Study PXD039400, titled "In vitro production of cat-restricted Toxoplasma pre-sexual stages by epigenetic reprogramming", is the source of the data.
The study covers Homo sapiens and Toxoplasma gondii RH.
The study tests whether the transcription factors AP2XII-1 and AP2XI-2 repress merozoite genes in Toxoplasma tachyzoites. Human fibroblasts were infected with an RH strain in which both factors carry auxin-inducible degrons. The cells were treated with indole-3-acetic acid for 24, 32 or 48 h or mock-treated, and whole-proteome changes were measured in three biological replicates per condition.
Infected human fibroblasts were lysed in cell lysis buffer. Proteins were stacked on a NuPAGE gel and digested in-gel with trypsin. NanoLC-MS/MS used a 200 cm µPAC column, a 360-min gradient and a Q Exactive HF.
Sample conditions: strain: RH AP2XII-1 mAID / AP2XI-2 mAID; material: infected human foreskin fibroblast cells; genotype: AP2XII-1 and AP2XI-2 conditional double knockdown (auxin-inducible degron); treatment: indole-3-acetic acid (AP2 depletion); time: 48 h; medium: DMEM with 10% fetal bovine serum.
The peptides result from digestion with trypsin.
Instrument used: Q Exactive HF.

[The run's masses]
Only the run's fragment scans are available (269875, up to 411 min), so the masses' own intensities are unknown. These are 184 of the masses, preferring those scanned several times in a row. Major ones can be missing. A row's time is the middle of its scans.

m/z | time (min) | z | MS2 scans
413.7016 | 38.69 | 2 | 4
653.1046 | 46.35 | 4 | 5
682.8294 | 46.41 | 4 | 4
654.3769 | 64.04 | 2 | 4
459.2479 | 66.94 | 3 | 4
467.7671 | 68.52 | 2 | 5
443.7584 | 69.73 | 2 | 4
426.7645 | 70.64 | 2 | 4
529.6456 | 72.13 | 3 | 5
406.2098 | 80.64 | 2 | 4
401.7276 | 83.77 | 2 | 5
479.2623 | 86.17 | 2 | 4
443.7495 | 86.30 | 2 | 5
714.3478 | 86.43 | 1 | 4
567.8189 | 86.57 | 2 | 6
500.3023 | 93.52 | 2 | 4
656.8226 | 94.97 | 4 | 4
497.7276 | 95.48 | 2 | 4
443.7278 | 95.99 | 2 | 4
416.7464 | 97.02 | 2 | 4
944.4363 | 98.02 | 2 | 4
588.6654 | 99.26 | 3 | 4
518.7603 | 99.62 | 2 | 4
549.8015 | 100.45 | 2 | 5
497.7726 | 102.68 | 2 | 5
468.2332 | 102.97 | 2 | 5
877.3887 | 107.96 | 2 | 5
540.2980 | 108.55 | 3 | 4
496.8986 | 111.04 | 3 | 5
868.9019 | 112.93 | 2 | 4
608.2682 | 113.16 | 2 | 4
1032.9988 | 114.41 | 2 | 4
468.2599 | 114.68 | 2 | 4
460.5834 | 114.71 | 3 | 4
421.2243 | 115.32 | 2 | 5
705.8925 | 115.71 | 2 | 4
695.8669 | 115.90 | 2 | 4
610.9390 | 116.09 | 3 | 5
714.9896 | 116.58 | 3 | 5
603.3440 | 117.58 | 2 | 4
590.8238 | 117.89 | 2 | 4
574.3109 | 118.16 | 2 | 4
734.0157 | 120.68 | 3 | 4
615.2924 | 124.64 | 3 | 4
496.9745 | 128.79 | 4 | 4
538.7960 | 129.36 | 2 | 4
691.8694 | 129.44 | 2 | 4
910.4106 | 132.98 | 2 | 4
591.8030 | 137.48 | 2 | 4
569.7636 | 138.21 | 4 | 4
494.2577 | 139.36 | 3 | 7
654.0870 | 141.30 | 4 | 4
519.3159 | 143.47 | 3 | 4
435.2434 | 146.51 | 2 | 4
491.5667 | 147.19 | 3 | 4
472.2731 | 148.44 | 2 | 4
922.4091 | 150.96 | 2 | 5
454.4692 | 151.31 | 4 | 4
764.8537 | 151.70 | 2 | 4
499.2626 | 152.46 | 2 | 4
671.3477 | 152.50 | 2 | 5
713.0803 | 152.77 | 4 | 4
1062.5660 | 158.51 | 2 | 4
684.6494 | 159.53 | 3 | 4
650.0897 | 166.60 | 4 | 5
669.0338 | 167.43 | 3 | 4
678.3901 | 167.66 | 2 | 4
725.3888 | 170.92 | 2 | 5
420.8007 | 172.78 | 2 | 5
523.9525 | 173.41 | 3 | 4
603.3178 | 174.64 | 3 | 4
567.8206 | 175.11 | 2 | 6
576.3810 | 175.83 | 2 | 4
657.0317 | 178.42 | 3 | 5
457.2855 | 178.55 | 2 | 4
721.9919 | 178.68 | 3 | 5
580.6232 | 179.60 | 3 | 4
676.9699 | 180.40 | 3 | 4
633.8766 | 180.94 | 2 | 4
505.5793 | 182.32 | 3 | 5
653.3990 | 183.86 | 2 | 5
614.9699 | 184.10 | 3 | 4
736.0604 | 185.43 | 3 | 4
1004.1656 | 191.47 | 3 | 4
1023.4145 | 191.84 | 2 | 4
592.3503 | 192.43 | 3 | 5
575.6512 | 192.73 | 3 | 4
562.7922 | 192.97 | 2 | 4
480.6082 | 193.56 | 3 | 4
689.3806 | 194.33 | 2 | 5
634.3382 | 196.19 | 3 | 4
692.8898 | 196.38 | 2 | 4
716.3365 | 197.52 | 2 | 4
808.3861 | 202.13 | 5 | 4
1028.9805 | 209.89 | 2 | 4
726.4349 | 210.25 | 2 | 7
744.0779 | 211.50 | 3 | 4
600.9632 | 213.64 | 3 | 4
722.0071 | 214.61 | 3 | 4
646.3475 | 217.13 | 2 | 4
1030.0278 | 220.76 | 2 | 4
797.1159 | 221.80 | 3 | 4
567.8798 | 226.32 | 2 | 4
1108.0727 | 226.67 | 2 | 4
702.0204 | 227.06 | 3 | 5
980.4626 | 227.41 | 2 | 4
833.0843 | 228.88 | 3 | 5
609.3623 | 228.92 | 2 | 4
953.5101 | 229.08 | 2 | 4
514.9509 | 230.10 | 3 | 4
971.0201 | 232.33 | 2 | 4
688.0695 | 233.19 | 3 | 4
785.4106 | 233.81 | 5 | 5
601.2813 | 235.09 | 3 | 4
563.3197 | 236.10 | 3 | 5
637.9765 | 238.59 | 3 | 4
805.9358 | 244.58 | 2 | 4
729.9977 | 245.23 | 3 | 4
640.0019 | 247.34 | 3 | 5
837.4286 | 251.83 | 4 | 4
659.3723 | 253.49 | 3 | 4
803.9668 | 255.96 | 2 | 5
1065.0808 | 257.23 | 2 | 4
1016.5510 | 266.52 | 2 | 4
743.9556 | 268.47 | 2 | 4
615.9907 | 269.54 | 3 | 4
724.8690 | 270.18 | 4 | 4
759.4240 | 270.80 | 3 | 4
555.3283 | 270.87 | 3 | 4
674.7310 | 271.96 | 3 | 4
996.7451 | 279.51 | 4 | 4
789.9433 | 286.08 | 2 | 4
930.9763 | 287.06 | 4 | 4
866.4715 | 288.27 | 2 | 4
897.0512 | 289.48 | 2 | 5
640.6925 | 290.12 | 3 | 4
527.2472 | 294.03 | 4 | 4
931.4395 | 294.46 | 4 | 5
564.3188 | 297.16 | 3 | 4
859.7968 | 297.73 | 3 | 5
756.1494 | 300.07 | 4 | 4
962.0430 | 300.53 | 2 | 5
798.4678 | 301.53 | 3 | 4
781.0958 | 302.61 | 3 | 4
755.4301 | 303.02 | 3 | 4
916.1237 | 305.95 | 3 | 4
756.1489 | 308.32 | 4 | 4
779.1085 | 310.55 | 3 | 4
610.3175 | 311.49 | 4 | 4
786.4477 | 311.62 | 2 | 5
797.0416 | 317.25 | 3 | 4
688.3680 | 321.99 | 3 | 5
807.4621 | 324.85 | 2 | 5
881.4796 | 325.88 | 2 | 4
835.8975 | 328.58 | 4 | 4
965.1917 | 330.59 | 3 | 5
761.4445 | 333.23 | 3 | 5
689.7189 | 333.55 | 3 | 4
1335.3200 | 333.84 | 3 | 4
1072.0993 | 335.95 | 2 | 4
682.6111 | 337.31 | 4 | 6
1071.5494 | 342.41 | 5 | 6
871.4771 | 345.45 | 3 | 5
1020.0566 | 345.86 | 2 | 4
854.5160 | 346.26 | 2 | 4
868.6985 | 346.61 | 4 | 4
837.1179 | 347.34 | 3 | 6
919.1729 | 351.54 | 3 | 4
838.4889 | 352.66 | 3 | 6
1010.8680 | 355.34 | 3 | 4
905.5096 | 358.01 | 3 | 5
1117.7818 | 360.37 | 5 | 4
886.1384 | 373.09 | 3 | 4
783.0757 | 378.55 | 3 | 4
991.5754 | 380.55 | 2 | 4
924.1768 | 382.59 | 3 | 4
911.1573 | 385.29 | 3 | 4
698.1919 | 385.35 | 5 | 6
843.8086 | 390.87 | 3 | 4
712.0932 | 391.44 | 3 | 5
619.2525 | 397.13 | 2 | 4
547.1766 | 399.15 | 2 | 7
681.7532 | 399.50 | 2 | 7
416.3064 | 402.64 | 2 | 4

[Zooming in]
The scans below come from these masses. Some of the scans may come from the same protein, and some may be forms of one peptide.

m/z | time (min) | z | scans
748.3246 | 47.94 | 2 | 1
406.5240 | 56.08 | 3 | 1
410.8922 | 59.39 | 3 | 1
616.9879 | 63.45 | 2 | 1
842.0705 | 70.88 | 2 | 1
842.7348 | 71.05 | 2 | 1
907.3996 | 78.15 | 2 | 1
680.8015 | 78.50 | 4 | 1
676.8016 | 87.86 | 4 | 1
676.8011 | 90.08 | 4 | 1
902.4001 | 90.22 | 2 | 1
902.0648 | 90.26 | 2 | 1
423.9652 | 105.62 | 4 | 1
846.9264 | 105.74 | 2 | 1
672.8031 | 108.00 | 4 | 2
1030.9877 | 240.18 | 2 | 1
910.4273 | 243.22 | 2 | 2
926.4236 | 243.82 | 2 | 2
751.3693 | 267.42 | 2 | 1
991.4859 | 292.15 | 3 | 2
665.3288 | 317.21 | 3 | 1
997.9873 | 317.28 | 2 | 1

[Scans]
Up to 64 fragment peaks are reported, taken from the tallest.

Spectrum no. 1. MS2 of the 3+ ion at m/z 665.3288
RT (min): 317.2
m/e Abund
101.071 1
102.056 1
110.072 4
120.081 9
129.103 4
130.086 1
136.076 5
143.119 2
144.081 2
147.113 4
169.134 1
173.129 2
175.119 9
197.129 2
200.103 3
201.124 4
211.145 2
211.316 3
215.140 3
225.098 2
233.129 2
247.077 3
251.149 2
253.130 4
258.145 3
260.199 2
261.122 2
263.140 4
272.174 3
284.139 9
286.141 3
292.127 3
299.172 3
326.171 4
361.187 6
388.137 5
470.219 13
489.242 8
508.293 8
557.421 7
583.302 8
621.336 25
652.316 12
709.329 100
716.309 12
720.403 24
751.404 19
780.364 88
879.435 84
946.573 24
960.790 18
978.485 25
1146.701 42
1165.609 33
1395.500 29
Ion assignments:
175.119 y1+
361.187 y3+
489.242 y4+
652.316 y5+
709.329 y6+
780.364 y7+
879.435 y8+
247.077 b2+
173.129 internal LS-CO
201.124 internal LS
284.139 internal PW
470.219 internal PWW
583.302 internal PWWL
101.071 immonium Q
102.056 immonium E
136.076 immonium Y
Proposed sequence: MDPWWLSVVVAGYQGER isolated at M+1
Conf.: near certain
From: Proteasome subunit beta (TGRH88_032710, A0A7J6K7P3, Toxoplasma gondii)

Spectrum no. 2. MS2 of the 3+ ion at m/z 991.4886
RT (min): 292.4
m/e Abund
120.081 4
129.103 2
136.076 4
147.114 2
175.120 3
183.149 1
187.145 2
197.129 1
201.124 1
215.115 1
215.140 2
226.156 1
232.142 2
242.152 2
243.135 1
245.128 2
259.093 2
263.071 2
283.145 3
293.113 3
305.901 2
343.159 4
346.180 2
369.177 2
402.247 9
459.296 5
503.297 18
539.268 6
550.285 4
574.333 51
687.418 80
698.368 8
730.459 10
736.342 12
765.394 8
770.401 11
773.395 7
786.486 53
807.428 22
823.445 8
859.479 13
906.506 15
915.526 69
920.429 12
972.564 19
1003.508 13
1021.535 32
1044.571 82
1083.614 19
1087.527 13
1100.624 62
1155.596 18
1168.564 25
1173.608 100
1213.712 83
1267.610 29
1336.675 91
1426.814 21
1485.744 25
Ion assignments:
175.120 y1+
232.142 y2+
402.247 y4+
503.297 y5+
574.333 y6+
687.418 y7+
786.486 y8+
915.526 y9+
1044.571 y10+
1173.608 y11+
1336.675 y12+
226.156 b2+
906.506 b8+
1021.535 b9+
1168.564 b10+
215.115 y2-NH3+
1155.596 y11-H2O+
736.342 b13-H2O++
187.145 internal TL-CO
197.129 internal TL-H2O
215.140 internal TL
245.128 internal PF
259.093 internal EE
263.071 internal DM[+15.9949]
293.113 internal YE
346.180 internal PFT
120.081 immonium F
136.076 immonium Y
Proposed sequence: KPFTLGYVDM[+15.9949]YGTFYEEEVIATGLGR
Conf.: near certain
From: Proteasome subunit beta (TGRH88_032710, A0A7J6K7P3, Toxoplasma gondii)

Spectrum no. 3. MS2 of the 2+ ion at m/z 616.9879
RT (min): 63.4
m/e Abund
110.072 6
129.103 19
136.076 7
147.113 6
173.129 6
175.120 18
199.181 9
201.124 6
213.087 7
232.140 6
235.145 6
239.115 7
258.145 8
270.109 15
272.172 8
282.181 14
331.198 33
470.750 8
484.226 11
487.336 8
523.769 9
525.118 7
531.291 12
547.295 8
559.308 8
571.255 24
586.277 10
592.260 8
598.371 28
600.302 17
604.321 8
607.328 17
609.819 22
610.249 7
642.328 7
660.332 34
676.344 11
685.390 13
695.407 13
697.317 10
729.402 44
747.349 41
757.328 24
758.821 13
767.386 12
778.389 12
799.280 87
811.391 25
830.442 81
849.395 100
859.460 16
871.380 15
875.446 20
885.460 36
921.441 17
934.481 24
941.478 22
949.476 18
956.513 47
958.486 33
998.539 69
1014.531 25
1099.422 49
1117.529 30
Ion assignments: -
Proposed sequence: no reliable match

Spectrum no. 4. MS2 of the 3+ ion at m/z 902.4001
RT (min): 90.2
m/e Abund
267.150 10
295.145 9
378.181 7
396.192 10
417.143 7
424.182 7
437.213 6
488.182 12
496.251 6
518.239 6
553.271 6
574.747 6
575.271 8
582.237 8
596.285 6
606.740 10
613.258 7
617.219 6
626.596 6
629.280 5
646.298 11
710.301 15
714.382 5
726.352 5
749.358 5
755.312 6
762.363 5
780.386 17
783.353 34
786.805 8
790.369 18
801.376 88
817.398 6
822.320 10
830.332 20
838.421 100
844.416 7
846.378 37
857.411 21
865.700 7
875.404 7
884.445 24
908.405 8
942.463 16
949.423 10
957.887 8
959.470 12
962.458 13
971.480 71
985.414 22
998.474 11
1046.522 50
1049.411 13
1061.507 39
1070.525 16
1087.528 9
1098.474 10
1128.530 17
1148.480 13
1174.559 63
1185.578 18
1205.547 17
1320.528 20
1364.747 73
Ion assignments:
582.237 y4+
710.301 y5+
424.182 y6++
1049.411 y8+
606.740 y9++
786.805 y13++
822.320 y14++
957.887 y17++
1098.474 y20++
1205.547 y22++
295.145 b2+
396.192 b3+
962.458 b9+
518.239 y4-CH4SO+
646.298 y5-CH4SO+
783.353 y6-CH4SO+
830.332 y6-NH3+
985.414 y8-CH4SO+
1148.480 y9-CH4SO+
574.747 y9-CH4SO++
1320.528 y11-CH4SO+
378.181 b3-H2O+
437.213 b8-H2O++
267.150 a2+
Proposed sequence: FFTLGSHTAVASTGDYSDHQMM[+15.9949]ER isolated at M+1
Conf.: toss-up
Competing matches: FFTLGSHTAVASTGDYSDHQM[+15.9949]MER isolated at M+1 (toss-up)
The fragments leave the site open.
From: Proteasome subunit beta (TGRH88_032710, A0A7J6K7P3, Toxoplasma gondii)

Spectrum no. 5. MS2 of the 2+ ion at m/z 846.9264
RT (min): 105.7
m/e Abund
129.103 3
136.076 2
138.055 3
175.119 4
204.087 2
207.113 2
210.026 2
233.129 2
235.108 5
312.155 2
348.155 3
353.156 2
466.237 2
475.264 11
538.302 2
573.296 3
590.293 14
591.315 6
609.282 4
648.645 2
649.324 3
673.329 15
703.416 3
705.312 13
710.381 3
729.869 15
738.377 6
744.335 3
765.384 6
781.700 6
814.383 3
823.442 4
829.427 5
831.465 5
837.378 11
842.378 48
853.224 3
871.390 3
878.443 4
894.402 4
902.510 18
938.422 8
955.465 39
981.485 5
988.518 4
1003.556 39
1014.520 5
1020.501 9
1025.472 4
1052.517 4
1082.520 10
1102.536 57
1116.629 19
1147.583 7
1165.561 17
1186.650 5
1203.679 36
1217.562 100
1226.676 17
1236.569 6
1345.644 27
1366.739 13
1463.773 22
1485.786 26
Ion assignments:
175.119 y1+
475.264 y4+
590.293 y5+
705.312 y6+
842.378 y7+
955.465 y8+
1102.536 y9+
1217.562 y10+
609.282 y10++
1345.644 y11+
673.329 y11++
729.869 y12++
765.384 y13++
235.108 b2+
591.315 b5+
738.377 b6+
988.518 b8+
938.422 y8-NH3+
573.296 b5-H2O+
207.113 a2+
136.076 immonium Y
Proposed sequence: YALKDFLHDDNSVR
Conf.: near certain
From: Proteasome subunit beta (TGRH88_032710, A0A7J6K7P3, Toxoplasma gondii)

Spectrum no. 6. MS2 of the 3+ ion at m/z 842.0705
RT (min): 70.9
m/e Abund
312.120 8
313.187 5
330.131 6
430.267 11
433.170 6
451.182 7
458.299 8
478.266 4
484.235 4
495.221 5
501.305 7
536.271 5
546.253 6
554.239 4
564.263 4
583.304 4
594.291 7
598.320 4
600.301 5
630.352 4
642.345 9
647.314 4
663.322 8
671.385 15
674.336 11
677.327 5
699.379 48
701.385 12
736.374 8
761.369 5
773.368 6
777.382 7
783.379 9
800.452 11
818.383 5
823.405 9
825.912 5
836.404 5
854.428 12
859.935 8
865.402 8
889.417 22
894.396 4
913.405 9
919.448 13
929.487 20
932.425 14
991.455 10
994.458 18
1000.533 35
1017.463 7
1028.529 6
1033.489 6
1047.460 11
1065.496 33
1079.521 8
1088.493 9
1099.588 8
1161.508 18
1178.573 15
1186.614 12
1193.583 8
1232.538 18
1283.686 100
Ion assignments:
674.336 y6+
761.369 y7+
818.383 y8+
932.425 y10+
1047.460 y11+
1161.508 y12+
1232.538 y13+
913.405 y19++
600.301 b6+
699.379 b7+
1193.583 b12+
671.385 a7+
836.404 parent-NH3+++
495.221 internal PGPEN
594.291 internal PGPENV
Proposed sequence: RGGESIVPGPENVANDGGGSPSDDLK
Conf.: very likely
From: cAMP-dependent protein kinase (TGRH88_021130, Q1JSD8, Toxoplasma gondii)
Probable second peptide in the scan: EEAAPSVAEVAEAPVSK (2+), giving b3+ 330.131, y4+ 430.267, y5+ 501.305, y7+ 701.385, y8+ 800.452, y10+ 1000.533, y13+ 1283.686

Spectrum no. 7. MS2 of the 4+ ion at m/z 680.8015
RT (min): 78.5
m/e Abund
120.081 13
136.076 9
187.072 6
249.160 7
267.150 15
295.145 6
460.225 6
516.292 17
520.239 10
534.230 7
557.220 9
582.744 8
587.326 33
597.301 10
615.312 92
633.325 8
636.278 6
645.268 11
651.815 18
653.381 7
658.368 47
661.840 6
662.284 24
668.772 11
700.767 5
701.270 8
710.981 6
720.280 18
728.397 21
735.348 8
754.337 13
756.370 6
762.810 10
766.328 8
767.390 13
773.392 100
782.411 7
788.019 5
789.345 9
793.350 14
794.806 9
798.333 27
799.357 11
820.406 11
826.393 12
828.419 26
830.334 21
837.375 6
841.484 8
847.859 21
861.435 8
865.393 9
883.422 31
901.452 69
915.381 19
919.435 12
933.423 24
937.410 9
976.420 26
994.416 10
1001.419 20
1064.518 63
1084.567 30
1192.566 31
Ion assignments:
700.767 y11++
794.806 y13++
830.334 y14++
915.381 y16++
295.145 b2+
799.357 y6-CH4SO+
1001.419 y8-CH4SO+
668.772 y11-CH4SO++
762.810 y13-CH4SO++
267.150 a2+
120.081 immonium F
136.076 immonium Y
701.270 y11++ iso1
Proposed sequence: FFTLGSHTAVASTGDYSDHQM[+15.9949]M[+15.9949]ER
Conf.: toss-up
From: Proteasome subunit beta (TGRH88_032710, A0A7J6K7P3, Toxoplasma gondii), if the peptide is right
Probable second peptide in the scan: GESDPAYQQYQDAANNLR (3+), giving b2+ 187.072, y4+ 516.292, b6+ 557.220, y5+ 587.326, y6+ 658.368, y7+ 773.392, y8+ 901.452, y9+ 1064.518

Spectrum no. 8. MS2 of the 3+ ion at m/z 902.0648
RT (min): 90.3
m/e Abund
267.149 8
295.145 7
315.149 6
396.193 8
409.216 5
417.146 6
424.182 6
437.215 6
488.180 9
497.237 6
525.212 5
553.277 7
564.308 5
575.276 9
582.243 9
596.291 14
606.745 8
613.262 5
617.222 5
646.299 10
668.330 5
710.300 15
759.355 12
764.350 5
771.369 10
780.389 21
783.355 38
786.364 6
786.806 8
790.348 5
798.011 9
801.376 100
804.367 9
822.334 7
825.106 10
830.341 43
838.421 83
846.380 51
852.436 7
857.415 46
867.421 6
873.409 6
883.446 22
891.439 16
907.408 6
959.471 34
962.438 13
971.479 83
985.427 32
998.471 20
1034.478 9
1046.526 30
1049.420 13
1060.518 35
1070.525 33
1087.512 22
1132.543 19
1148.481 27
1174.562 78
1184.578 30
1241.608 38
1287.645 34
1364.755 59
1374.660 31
Ion assignments:
582.243 y4+
710.300 y5+
424.182 y6++
1049.420 y8+
525.212 y8++
606.745 y9++
786.806 y13++
822.334 y14++
295.145 b2+
396.193 b3+
891.439 b8+
646.299 y5-CH4SO+
783.355 y6-CH4SO+
1148.481 y9-CH4SO+
437.215 b8-H2O++
267.149 a2+
Proposed sequence: FFTLGSHTAVASTGDYSDHQMM[+15.9949]ER
Conf.: toss-up
Competing matches: FFTLGSHTAVASTGDYSDHQM[+15.9949]MER (toss-up)
The fragments leave the site open.
From: Proteasome subunit beta (TGRH88_032710, A0A7J6K7P3, Toxoplasma gondii)

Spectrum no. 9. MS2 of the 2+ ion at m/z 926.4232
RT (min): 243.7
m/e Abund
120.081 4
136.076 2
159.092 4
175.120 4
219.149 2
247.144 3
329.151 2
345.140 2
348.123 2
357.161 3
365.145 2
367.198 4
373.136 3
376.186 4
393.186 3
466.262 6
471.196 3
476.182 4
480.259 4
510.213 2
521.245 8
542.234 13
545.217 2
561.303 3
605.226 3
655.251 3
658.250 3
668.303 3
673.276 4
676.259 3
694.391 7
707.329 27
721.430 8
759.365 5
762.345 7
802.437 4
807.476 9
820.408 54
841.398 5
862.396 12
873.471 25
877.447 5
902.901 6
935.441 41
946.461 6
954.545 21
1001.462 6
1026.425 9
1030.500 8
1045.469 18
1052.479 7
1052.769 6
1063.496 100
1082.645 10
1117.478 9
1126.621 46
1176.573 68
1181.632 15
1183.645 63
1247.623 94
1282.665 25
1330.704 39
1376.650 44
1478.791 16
Ion assignments:
175.120 y1+
393.186 y2+
521.245 y3+
707.329 y4+
820.408 y5+
935.441 y6+
1063.496 y7+
1176.573 y8+
1247.623 y9+
1376.650 y10+
348.123 b3+
476.182 b4+
605.226 b5+
676.259 b6+
1045.469 y7-H2O+
658.250 b6-H2O+
345.140 internal TDQ
373.136 internal DQE
159.092 immonium W
Proposed sequence: MTDQEAIQDLWQW[+31.9898]R
Conf.: very likely
From: Nucleophosmin (NPM1, P06748, Homo sapiens)

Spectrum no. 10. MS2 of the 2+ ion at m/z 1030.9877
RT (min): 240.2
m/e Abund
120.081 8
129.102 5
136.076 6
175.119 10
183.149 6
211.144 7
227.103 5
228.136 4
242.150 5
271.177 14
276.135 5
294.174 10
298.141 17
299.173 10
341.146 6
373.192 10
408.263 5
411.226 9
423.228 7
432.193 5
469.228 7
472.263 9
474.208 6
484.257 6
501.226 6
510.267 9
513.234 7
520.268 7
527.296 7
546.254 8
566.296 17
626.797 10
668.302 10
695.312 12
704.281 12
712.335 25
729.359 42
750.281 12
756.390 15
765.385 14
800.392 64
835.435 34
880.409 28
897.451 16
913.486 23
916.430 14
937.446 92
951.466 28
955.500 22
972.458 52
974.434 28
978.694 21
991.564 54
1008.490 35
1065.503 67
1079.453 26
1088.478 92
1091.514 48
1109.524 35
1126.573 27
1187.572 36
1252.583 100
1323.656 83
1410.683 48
Ion assignments:
175.119 y1+
974.434 y16++
242.150 b2+
800.392 b7+
937.446 b8+
469.228 b8++
1008.490 b9+
1109.524 b10+
1091.514 b10-H2O+
546.254 b10-H2O++
120.081 immonium F
Proposed sequence: LQQEATEHATESEERFR
Conf.: long shot
From: EMILIN-1 (EMILIN1, Q9Y6C2, Homo sapiens), if the peptide is right

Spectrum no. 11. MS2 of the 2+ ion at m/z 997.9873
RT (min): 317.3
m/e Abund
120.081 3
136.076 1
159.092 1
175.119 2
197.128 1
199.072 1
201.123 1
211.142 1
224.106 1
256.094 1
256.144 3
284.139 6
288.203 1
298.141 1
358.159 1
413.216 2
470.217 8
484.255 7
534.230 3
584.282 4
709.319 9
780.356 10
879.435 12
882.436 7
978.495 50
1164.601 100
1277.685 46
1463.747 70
Ion assignments:
175.119 y1+
709.319 y6+
780.356 y7+
879.435 y8+
978.495 y9+
1164.601 y11+
1277.685 y12+
1463.747 y13+
201.123 internal LS
256.144 internal PW-CO
284.139 internal PW
470.217 internal PWW
136.076 immonium Y
159.092 immonium W
Proposed sequence: MDPWWLSVVVAGYQGER isolated at M+2
Conf.: near certain
From: Proteasome subunit beta (TGRH88_032710, A0A7J6K7P3, Toxoplasma gondii)

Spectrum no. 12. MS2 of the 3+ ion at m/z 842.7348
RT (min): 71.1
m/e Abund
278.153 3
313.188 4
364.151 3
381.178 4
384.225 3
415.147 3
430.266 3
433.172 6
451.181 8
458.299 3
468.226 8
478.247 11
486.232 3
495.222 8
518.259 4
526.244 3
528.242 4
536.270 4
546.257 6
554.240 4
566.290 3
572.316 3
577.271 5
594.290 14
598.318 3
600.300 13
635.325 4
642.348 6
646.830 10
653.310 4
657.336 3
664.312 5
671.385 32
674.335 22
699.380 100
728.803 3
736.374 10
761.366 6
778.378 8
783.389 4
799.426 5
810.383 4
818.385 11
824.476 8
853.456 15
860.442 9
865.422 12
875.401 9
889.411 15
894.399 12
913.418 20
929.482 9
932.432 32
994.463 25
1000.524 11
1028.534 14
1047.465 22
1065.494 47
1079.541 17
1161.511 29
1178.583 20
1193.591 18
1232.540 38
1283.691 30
Ion assignments:
577.271 y5+
674.335 y6+
761.366 y7+
818.385 y8+
875.401 y9+
932.432 y10+
1047.465 y11+
1161.511 y12+
1232.540 y13+
913.418 y19++
600.300 b6+
699.380 b7+
853.456 b9+
1079.541 b11+
1193.591 b12+
646.830 b13++
572.316 a6+
671.385 a7+
381.178 internal PGPE
415.147 internal PSDD
495.222 internal PGPEN
594.290 internal PGPENV
Proposed sequence: RGGESIVPGPENVANDGGGSPSDDLK isolated at M+2
Conf.: near certain
From: cAMP-dependent protein kinase (TGRH88_021130, Q1JSD8, Toxoplasma gondii)

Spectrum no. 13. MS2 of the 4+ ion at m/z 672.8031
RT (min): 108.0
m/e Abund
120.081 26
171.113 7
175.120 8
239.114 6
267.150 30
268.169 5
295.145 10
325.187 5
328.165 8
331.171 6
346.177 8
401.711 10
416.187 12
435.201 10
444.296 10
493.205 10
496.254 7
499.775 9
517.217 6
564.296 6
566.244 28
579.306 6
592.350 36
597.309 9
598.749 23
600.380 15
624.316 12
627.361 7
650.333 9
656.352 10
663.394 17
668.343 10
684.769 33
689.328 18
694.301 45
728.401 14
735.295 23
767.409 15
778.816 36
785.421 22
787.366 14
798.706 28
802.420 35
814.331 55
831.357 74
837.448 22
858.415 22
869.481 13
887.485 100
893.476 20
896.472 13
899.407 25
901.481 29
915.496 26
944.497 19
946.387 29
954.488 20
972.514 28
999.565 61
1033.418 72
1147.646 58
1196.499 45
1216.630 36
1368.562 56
Ion assignments:
175.120 y1+
435.201 y3+
566.244 y4+
694.301 y5+
831.357 y6+
416.187 y6++
946.387 y7+
1033.418 y8+
517.217 y8++
1196.499 y9+
598.749 y9++
684.769 y11++
735.295 y12++
778.816 y13++
814.331 y14++
295.145 b2+
267.150 a2+
120.081 immonium F
Proposed sequence: FFTLGSHTAVASTGDYSDHQMMER
Conf.: near certain
From: Proteasome subunit beta (TGRH88_032710, A0A7J6K7P3, Toxoplasma gondii)

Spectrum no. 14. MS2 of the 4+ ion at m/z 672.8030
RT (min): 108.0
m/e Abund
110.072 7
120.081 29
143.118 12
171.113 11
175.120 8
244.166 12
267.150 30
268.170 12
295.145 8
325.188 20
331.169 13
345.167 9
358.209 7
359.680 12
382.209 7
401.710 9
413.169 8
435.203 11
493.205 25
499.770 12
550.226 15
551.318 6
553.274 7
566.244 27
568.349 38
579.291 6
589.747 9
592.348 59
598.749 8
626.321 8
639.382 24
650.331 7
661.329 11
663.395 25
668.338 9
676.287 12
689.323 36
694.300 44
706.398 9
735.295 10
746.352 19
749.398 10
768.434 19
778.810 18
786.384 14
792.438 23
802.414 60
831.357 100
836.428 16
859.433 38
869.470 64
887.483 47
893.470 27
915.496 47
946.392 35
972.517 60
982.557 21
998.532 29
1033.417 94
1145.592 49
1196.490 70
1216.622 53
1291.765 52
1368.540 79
The same precursor as scan 13 and at about the same time. Shared peaks include that scan's y5+, y6+, y7+, y8+, y9+, y9++, y12++ and y13++.
Ion assignments:
175.120 y1+
435.203 y3+
566.244 y4+
694.300 y5+
831.357 y6+
946.392 y7+
1033.417 y8+
1196.490 y9+
598.749 y9++
1368.540 y11+
735.295 y12++
778.810 y13++
295.145 b2+
676.287 y5-H2O+
589.747 y9-H2O++
267.150 a2+
110.072 immonium H
120.081 immonium F
Proposed sequence: FFTLGSHTAVASTGDYSDHQMMER
Conf.: near certain
From: Proteasome subunit beta (TGRH88_032710, A0A7J6K7P3, Toxoplasma gondii)

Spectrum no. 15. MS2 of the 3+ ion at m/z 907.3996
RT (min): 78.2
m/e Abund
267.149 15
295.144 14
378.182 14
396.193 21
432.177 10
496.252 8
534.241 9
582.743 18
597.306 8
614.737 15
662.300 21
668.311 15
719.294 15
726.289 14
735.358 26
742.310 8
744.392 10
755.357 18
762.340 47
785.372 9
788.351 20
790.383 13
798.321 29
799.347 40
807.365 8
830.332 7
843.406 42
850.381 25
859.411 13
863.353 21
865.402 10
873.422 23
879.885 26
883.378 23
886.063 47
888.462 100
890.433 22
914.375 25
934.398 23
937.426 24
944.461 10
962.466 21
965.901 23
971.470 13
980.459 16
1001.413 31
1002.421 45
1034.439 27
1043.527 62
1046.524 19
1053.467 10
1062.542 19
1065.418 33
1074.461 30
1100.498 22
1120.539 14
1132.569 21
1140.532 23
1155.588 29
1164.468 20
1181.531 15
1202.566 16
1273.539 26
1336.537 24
Relative to scan 13, the neutral mass is about 31.99 Da heavier. The peaks in common include that scan's b2+. Moved by the same mass, divided by the ion's charge: scan 13's y5+ to 726.289, y6+ to 863.353, y6++ to 432.177, y8+ to 1065.418, y9++ to 614.737.
Ion assignments:
726.289 y5+
863.353 y6+
432.177 y6++
1065.418 y8+
614.737 y9++
830.332 y14++
965.901 y17++
1034.439 y18++
295.144 b2+
396.193 b3+
790.383 b7+
962.466 b9+
1132.569 b11+
1273.539 b23++
914.375 y7-CH4SO+
1001.413 y8-CH4SO+
1164.468 y9-CH4SO+
582.743 y9-CH4SO++
798.321 y14-CH4SO++
378.182 b3-H2O+
873.422 b8-H2O+
944.461 b9-H2O+
1043.527 b10-H2O+
1053.467 b20-NH3++
267.149 a2+
886.063 parent-CH4SO+++
Proposed sequence: FFTLGSHTAVASTGDYSDHQM[+15.9949]M[+15.9949]ER
Conf.: near certain
From: Proteasome subunit beta (TGRH88_032710, A0A7J6K7P3, Toxoplasma gondii)

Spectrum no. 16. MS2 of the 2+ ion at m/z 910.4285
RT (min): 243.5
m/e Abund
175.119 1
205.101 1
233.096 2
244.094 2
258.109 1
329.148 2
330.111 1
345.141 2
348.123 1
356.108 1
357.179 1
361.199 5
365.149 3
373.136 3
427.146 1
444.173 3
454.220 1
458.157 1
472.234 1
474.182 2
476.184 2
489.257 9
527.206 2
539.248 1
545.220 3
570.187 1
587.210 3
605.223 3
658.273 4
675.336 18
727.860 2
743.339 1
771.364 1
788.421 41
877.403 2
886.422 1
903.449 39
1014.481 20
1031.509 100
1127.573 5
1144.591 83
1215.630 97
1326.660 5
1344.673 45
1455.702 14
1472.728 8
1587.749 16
Compared with scan 9, this peptide measures about 31.99 Da lighter. The peaks in common include that scan's b3+, b4+, b5+ and y1+. Moved by the same mass: that scan's y2+ to 361.199, y3+ to 489.257, y4+ to 675.336, y5+ to 788.421, y6+ to 903.449.
Ion assignments:
175.119 y1+
361.199 y2+
489.257 y3+
675.336 y4+
788.421 y5+
903.449 y6+
1031.509 y7+
1144.591 y8+
1215.630 y9+
1344.673 y10+
1472.728 y11+
1587.749 y12+
233.096 b2+
348.123 b3+
476.184 b4+
605.223 b5+
472.234 y3-NH3+
886.422 y6-NH3+
1014.481 y7-NH3+
1127.573 y8-NH3+
1326.660 y10-H2O+
1455.702 y11-NH3+
727.860 y11-H2O++
330.111 b3-H2O+
587.210 b5-H2O+
205.101 a2+
244.094 internal DQ
258.109 internal QE
329.148 internal QEA
345.141 internal TDQ
357.179 internal IQD
373.136 internal DQE
444.173 internal DQEA
474.182 internal TDQE
Proposed sequence: MTDQEAIQDLWQWR
Conf.: near certain
From: Nucleophosmin (NPM1, P06748, Homo sapiens)

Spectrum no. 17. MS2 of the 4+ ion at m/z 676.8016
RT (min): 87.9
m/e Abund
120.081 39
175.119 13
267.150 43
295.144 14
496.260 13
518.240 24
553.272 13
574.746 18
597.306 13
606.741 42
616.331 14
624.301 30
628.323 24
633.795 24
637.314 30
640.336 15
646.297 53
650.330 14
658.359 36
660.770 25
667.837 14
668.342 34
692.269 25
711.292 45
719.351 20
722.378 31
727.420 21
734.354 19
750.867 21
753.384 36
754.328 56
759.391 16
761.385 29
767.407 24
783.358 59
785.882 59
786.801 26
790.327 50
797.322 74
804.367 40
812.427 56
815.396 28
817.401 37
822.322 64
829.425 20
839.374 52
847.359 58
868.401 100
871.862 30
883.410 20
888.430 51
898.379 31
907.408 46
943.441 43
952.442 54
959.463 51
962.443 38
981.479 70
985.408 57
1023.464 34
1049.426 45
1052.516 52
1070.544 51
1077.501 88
Ion assignments:
175.119 y1+
847.359 y6+
1049.426 y8+
606.741 y9++
786.801 y13++
822.322 y14++
871.862 y15++
295.144 b2+
518.240 y4-CH4SO+
646.297 y5-CH4SO+
783.358 y6-CH4SO+
574.746 y9-CH4SO++
790.327 y14-CH4SO++
898.379 y16-H2O++
267.150 a2+
120.081 immonium F
Proposed sequence: FFTLGSHTAVASTGDYSDHQM[+15.9949]MER
Conf.: toss-up
Competing matches: FFTLGSHTAVASTGDYSDHQMM[+15.9949]ER (toss-up)
The fragments leave the site open.
From: Proteasome subunit beta (TGRH88_032710, A0A7J6K7P3, Toxoplasma gondii)

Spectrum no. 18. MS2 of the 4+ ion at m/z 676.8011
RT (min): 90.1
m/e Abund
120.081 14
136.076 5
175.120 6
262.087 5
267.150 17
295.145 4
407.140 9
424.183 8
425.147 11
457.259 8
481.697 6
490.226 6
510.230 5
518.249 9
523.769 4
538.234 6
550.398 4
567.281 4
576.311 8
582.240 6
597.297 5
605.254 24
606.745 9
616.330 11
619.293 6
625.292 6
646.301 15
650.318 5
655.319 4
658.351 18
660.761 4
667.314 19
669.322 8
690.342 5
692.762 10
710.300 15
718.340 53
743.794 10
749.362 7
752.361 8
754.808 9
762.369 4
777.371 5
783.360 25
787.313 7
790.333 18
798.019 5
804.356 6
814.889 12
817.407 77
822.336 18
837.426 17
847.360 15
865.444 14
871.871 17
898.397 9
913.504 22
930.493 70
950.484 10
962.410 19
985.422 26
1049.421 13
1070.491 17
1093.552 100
Against scan 15, the neutral mass is about 16.00 Da lighter. Recurring here: scan 15's b2+. Moved by the same mass, divided by the ion's charge: that scan's y5+ to 710.300, y6+ to 847.360, y6++ to 424.183, y8+ to 1049.421, y9++ to 606.745.
Ion assignments:
175.120 y1+
582.240 y4+
710.300 y5+
847.360 y6+
424.183 y6++
481.697 y7++
1049.421 y8+
606.745 y9++
822.336 y14++
871.871 y15++
605.254 y16+++
295.145 b2+
646.301 y5-CH4SO+
783.360 y6-CH4SO+
985.422 y8-CH4SO+
790.333 y14-CH4SO++
267.150 a2+
120.081 immonium F
136.076 immonium Y
Proposed sequence: FFTLGSHTAVASTGDYSDHQMM[+15.9949]ER
Conf.: toss-up
Competing matches: FFTLGSHTAVASTGDYSDHQM[+15.9949]MER (toss-up)
The fragments leave the site open.
From: Proteasome subunit beta (TGRH88_032710, A0A7J6K7P3, Toxoplasma gondii)

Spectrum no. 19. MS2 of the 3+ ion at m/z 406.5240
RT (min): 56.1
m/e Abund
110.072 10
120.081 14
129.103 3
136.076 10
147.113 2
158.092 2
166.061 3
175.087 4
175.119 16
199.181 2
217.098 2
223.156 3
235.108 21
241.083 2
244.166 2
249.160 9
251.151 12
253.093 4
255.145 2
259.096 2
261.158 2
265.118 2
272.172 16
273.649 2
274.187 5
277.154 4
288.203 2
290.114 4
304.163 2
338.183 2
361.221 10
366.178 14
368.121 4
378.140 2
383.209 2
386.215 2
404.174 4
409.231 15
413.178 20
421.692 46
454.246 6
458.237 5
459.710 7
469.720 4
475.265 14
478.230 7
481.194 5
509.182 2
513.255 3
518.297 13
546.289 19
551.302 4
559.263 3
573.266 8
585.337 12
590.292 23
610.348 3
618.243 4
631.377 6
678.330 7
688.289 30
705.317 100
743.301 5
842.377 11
Compared with scan 5, this peptide measures about 475.29 Da lighter. The peaks in common include that scan's y1+, y4+, y5+, y6+ and y7+.
Ion assignments:
175.119 y1+
274.187 y2+
361.221 y3+
475.265 y4+
590.292 y5+
705.317 y6+
842.377 y7+
421.692 y7++
478.230 y8++
513.255 b4+
743.301 b6+
158.092 y1-NH3+
458.237 y4-NH3+
573.266 y5-NH3+
688.289 y6-NH3+
413.178 y7-NH3++
469.720 y8-NH3++
235.108 a2+
223.156 internal LH-CO
251.151 internal LH
253.093 internal HD
366.178 internal LHD
368.121 internal HDD
110.072 immonium H
120.081 immonium F
Proposed sequence: DFLHDDNSVR
Conf.: near certain
From: Proteasome subunit beta (TGRH88_032710, A0A7J6K7P3, Toxoplasma gondii)

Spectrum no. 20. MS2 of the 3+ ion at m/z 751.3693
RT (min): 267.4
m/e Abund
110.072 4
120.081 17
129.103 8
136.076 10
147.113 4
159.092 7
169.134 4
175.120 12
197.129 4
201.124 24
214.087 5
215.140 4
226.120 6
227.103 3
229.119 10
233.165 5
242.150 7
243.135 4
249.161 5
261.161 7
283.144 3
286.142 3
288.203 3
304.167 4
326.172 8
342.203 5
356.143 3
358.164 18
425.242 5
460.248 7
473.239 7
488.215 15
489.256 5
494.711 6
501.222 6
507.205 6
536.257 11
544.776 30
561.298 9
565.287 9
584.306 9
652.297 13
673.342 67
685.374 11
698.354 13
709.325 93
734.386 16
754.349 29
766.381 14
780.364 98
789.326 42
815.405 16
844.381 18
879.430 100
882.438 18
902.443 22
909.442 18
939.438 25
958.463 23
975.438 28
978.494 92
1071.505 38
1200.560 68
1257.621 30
Ion assignments:
175.120 y1+
304.167 y2+
652.297 y5+
709.325 y6+
780.364 y7+
879.430 y8+
978.494 y9+
789.326 b6+
488.215 b7++
882.438 b15++
201.124 internal LS
136.076 immonium Y
159.092 immonium W
Proposed sequence: SRM[+15.9949]DPWWLSVVVAGYQGER
Conf.: near certain
From: Proteasome subunit beta (TGRH88_032710, A0A7J6K7P3, Toxoplasma gondii)

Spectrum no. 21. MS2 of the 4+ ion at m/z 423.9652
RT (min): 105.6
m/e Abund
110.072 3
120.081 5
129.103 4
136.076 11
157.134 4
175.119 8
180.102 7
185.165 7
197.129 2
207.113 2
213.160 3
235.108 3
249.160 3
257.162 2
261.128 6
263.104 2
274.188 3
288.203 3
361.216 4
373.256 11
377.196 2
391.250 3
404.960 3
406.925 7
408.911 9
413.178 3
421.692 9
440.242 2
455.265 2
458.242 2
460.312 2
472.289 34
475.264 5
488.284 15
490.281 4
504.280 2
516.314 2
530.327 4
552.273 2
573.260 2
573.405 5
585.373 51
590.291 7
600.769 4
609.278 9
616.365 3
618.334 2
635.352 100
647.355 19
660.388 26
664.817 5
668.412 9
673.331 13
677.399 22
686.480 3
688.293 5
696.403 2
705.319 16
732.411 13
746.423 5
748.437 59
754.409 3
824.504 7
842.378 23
Same neutral mass as scan 5, at another charge and at about the same time. The peaks in common include that scan's b2+, y1+, y4+, y5+, y6+, y7+, y10++ and y11++.
Ion assignments:
175.119 y1+
274.188 y2+
361.216 y3+
475.264 y4+
590.291 y5+
705.319 y6+
842.378 y7+
421.692 y7++
609.278 y10++
673.331 y11++
235.108 b2+
257.162 y2-NH3+
458.242 y4-NH3+
573.260 y5-NH3+
688.293 y6-NH3+
413.178 y7-NH3++
600.769 y10-NH3++
664.817 y11-NH3++
207.113 a2+
504.280 internal LKDF
110.072 immonium H
120.081 immonium F
136.076 immonium Y
Proposed sequence: YALKDFLHDDNSVR
Conf.: near certain
From: Proteasome subunit beta (TGRH88_032710, A0A7J6K7P3, Toxoplasma gondii)
Probable second peptide in the scan: VLFDVVR (2+), giving b2+ 213.160, y3+ 373.256, y4+ 488.284, y5+ 635.352, y6+ 748.437

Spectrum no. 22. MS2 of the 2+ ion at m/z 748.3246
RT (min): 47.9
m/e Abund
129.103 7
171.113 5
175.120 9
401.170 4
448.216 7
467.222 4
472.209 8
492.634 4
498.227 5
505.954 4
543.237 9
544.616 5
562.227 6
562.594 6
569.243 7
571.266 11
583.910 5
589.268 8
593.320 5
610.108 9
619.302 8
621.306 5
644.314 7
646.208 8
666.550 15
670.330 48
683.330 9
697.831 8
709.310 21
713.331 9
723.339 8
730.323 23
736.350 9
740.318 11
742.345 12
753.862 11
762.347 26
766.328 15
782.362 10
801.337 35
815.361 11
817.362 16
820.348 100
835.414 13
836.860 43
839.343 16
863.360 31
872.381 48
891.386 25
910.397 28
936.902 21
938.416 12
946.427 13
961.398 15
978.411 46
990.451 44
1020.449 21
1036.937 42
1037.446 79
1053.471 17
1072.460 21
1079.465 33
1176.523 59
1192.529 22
Ion assignments:
175.120 y1+
619.302 y5+
766.328 y6+
978.411 y8+
863.360 y7-H2O+
961.398 y8-NH3+
Proposed sequence: DPAAYPDM[+15.9949]ESDIR
Conf.: toss-up
From: E3 ubiquitin-protein ligase TTC3 (TTC3, P53804, Homo sapiens), if the peptide is right

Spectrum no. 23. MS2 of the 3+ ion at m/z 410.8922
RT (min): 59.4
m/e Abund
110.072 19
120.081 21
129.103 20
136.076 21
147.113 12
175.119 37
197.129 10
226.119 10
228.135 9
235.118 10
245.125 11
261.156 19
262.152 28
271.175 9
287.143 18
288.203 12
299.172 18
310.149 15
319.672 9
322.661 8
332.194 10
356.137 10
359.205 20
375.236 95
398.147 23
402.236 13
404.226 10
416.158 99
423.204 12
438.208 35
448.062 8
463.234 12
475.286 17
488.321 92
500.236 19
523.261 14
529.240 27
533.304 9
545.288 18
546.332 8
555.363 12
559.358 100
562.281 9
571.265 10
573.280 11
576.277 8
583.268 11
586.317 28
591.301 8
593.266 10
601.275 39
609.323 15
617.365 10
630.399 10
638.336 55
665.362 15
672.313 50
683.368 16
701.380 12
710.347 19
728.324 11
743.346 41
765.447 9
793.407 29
Ion assignments:
175.119 y1+
262.152 y2+
375.236 y3+
488.321 y4+
559.358 y5+
630.399 y6+
310.149 b3+
438.208 b4+
601.275 b5+
672.313 b6+
743.346 b7+
245.125 y2-NH3+
271.175 y5-H2O++
583.268 b5-H2O+
573.280 a5+
110.072 immonium H
136.076 immonium Y
Proposed sequence: TAHQYAALLSR
Conf.: near certain
From: Proteasome subunit beta (TGRH88_032710, A0A7J6K7P3, Toxoplasma gondii)
Probable second peptide in the scan: DYHIPETLNK (3+), giving y1+ 147.113, y2+ 261.156, b3+ 416.158, y4+ 475.286, b4+ 529.240, y6+ 701.380

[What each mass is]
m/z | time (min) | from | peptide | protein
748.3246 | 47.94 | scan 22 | DPAAYPDM[+15.9949]ESDIR (only a guess) | TTC3, if the peptide is right
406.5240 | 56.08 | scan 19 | DFLHDDNSVR | Proteasome subunit beta (A0A7J6K7P3)
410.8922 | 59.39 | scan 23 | TAHQYAALLSR | Proteasome subunit beta (A0A7J6K7P3)
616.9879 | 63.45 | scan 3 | unlabelled | -
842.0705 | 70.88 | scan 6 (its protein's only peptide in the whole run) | RGGESIVPGPENVANDGGGSPSDDLK | cAMP-dependent protein kinase (Q1JSD8) (rests on one peptide)
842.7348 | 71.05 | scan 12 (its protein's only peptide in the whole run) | RGGESIVPGPENVANDGGGSPSDDLK isolated at M+2 | cAMP-dependent protein kinase (Q1JSD8) (rests on one peptide)
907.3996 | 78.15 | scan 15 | FFTLGSHTAVASTGDYSDHQM[+15.9949]M[+15.9949]ER | Proteasome subunit beta (A0A7J6K7P3)
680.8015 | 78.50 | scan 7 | FFTLGSHTAVASTGDYSDHQM[+15.9949]M[+15.9949]ER (uncertain) | Proteasome subunit beta (A0A7J6K7P3), if the peptide is right
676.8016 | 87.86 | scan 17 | FFTLGSHTAVASTGDYSDHQM[+15.9949]MER (site uncertain) | Proteasome subunit beta (A0A7J6K7P3)
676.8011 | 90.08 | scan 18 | FFTLGSHTAVASTGDYSDHQMM[+15.9949]ER (site uncertain) | Proteasome subunit beta (A0A7J6K7P3)
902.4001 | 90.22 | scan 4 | FFTLGSHTAVASTGDYSDHQMM[+15.9949]ER isolated at M+1 (site uncertain) | Proteasome subunit beta (A0A7J6K7P3)
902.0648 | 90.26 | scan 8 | FFTLGSHTAVASTGDYSDHQMM[+15.9949]ER (site uncertain) | Proteasome subunit beta (A0A7J6K7P3)
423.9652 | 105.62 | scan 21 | YALKDFLHDDNSVR | Proteasome subunit beta (A0A7J6K7P3)
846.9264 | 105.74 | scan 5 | YALKDFLHDDNSVR | Proteasome subunit beta (A0A7J6K7P3)
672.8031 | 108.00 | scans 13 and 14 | FFTLGSHTAVASTGDYSDHQMMER | Proteasome subunit beta (A0A7J6K7P3)
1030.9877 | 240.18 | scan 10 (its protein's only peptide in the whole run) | LQQEATEHATESEERFR (only a guess) | EMILIN1, if the peptide is right (rests on one peptide)
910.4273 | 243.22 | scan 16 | MTDQEAIQDLWQWR | NPM1
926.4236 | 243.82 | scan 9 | MTDQEAIQDLWQW[+31.9898]R | NPM1
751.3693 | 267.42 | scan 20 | SRM[+15.9949]DPWWLSVVVAGYQGER | Proteasome subunit beta (A0A7J6K7P3)
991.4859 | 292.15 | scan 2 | KPFTLGYVDM[+15.9949]YGTFYEEEVIATGLGR | Proteasome subunit beta (A0A7J6K7P3)
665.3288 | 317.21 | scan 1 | MDPWWLSVVVAGYQGER isolated at M+1 | Proteasome subunit beta (A0A7J6K7P3)
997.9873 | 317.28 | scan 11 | MDPWWLSVVVAGYQGER isolated at M+2 | Proteasome subunit beta (A0A7J6K7P3)

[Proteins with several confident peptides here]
- Scans 1, 2, 4, 5, 8, 11, 13, 14, 15, 17, 18, 19, 20, 21 and 23: 7 peptides of Proteasome subunit beta (TGRH88_032710, A0A7J6K7P3, Toxoplasma gondii). These scans cover residues 69-92, 97-121, 128-146 and 158-183 of its 266 residues. Scan 7 may belong here too.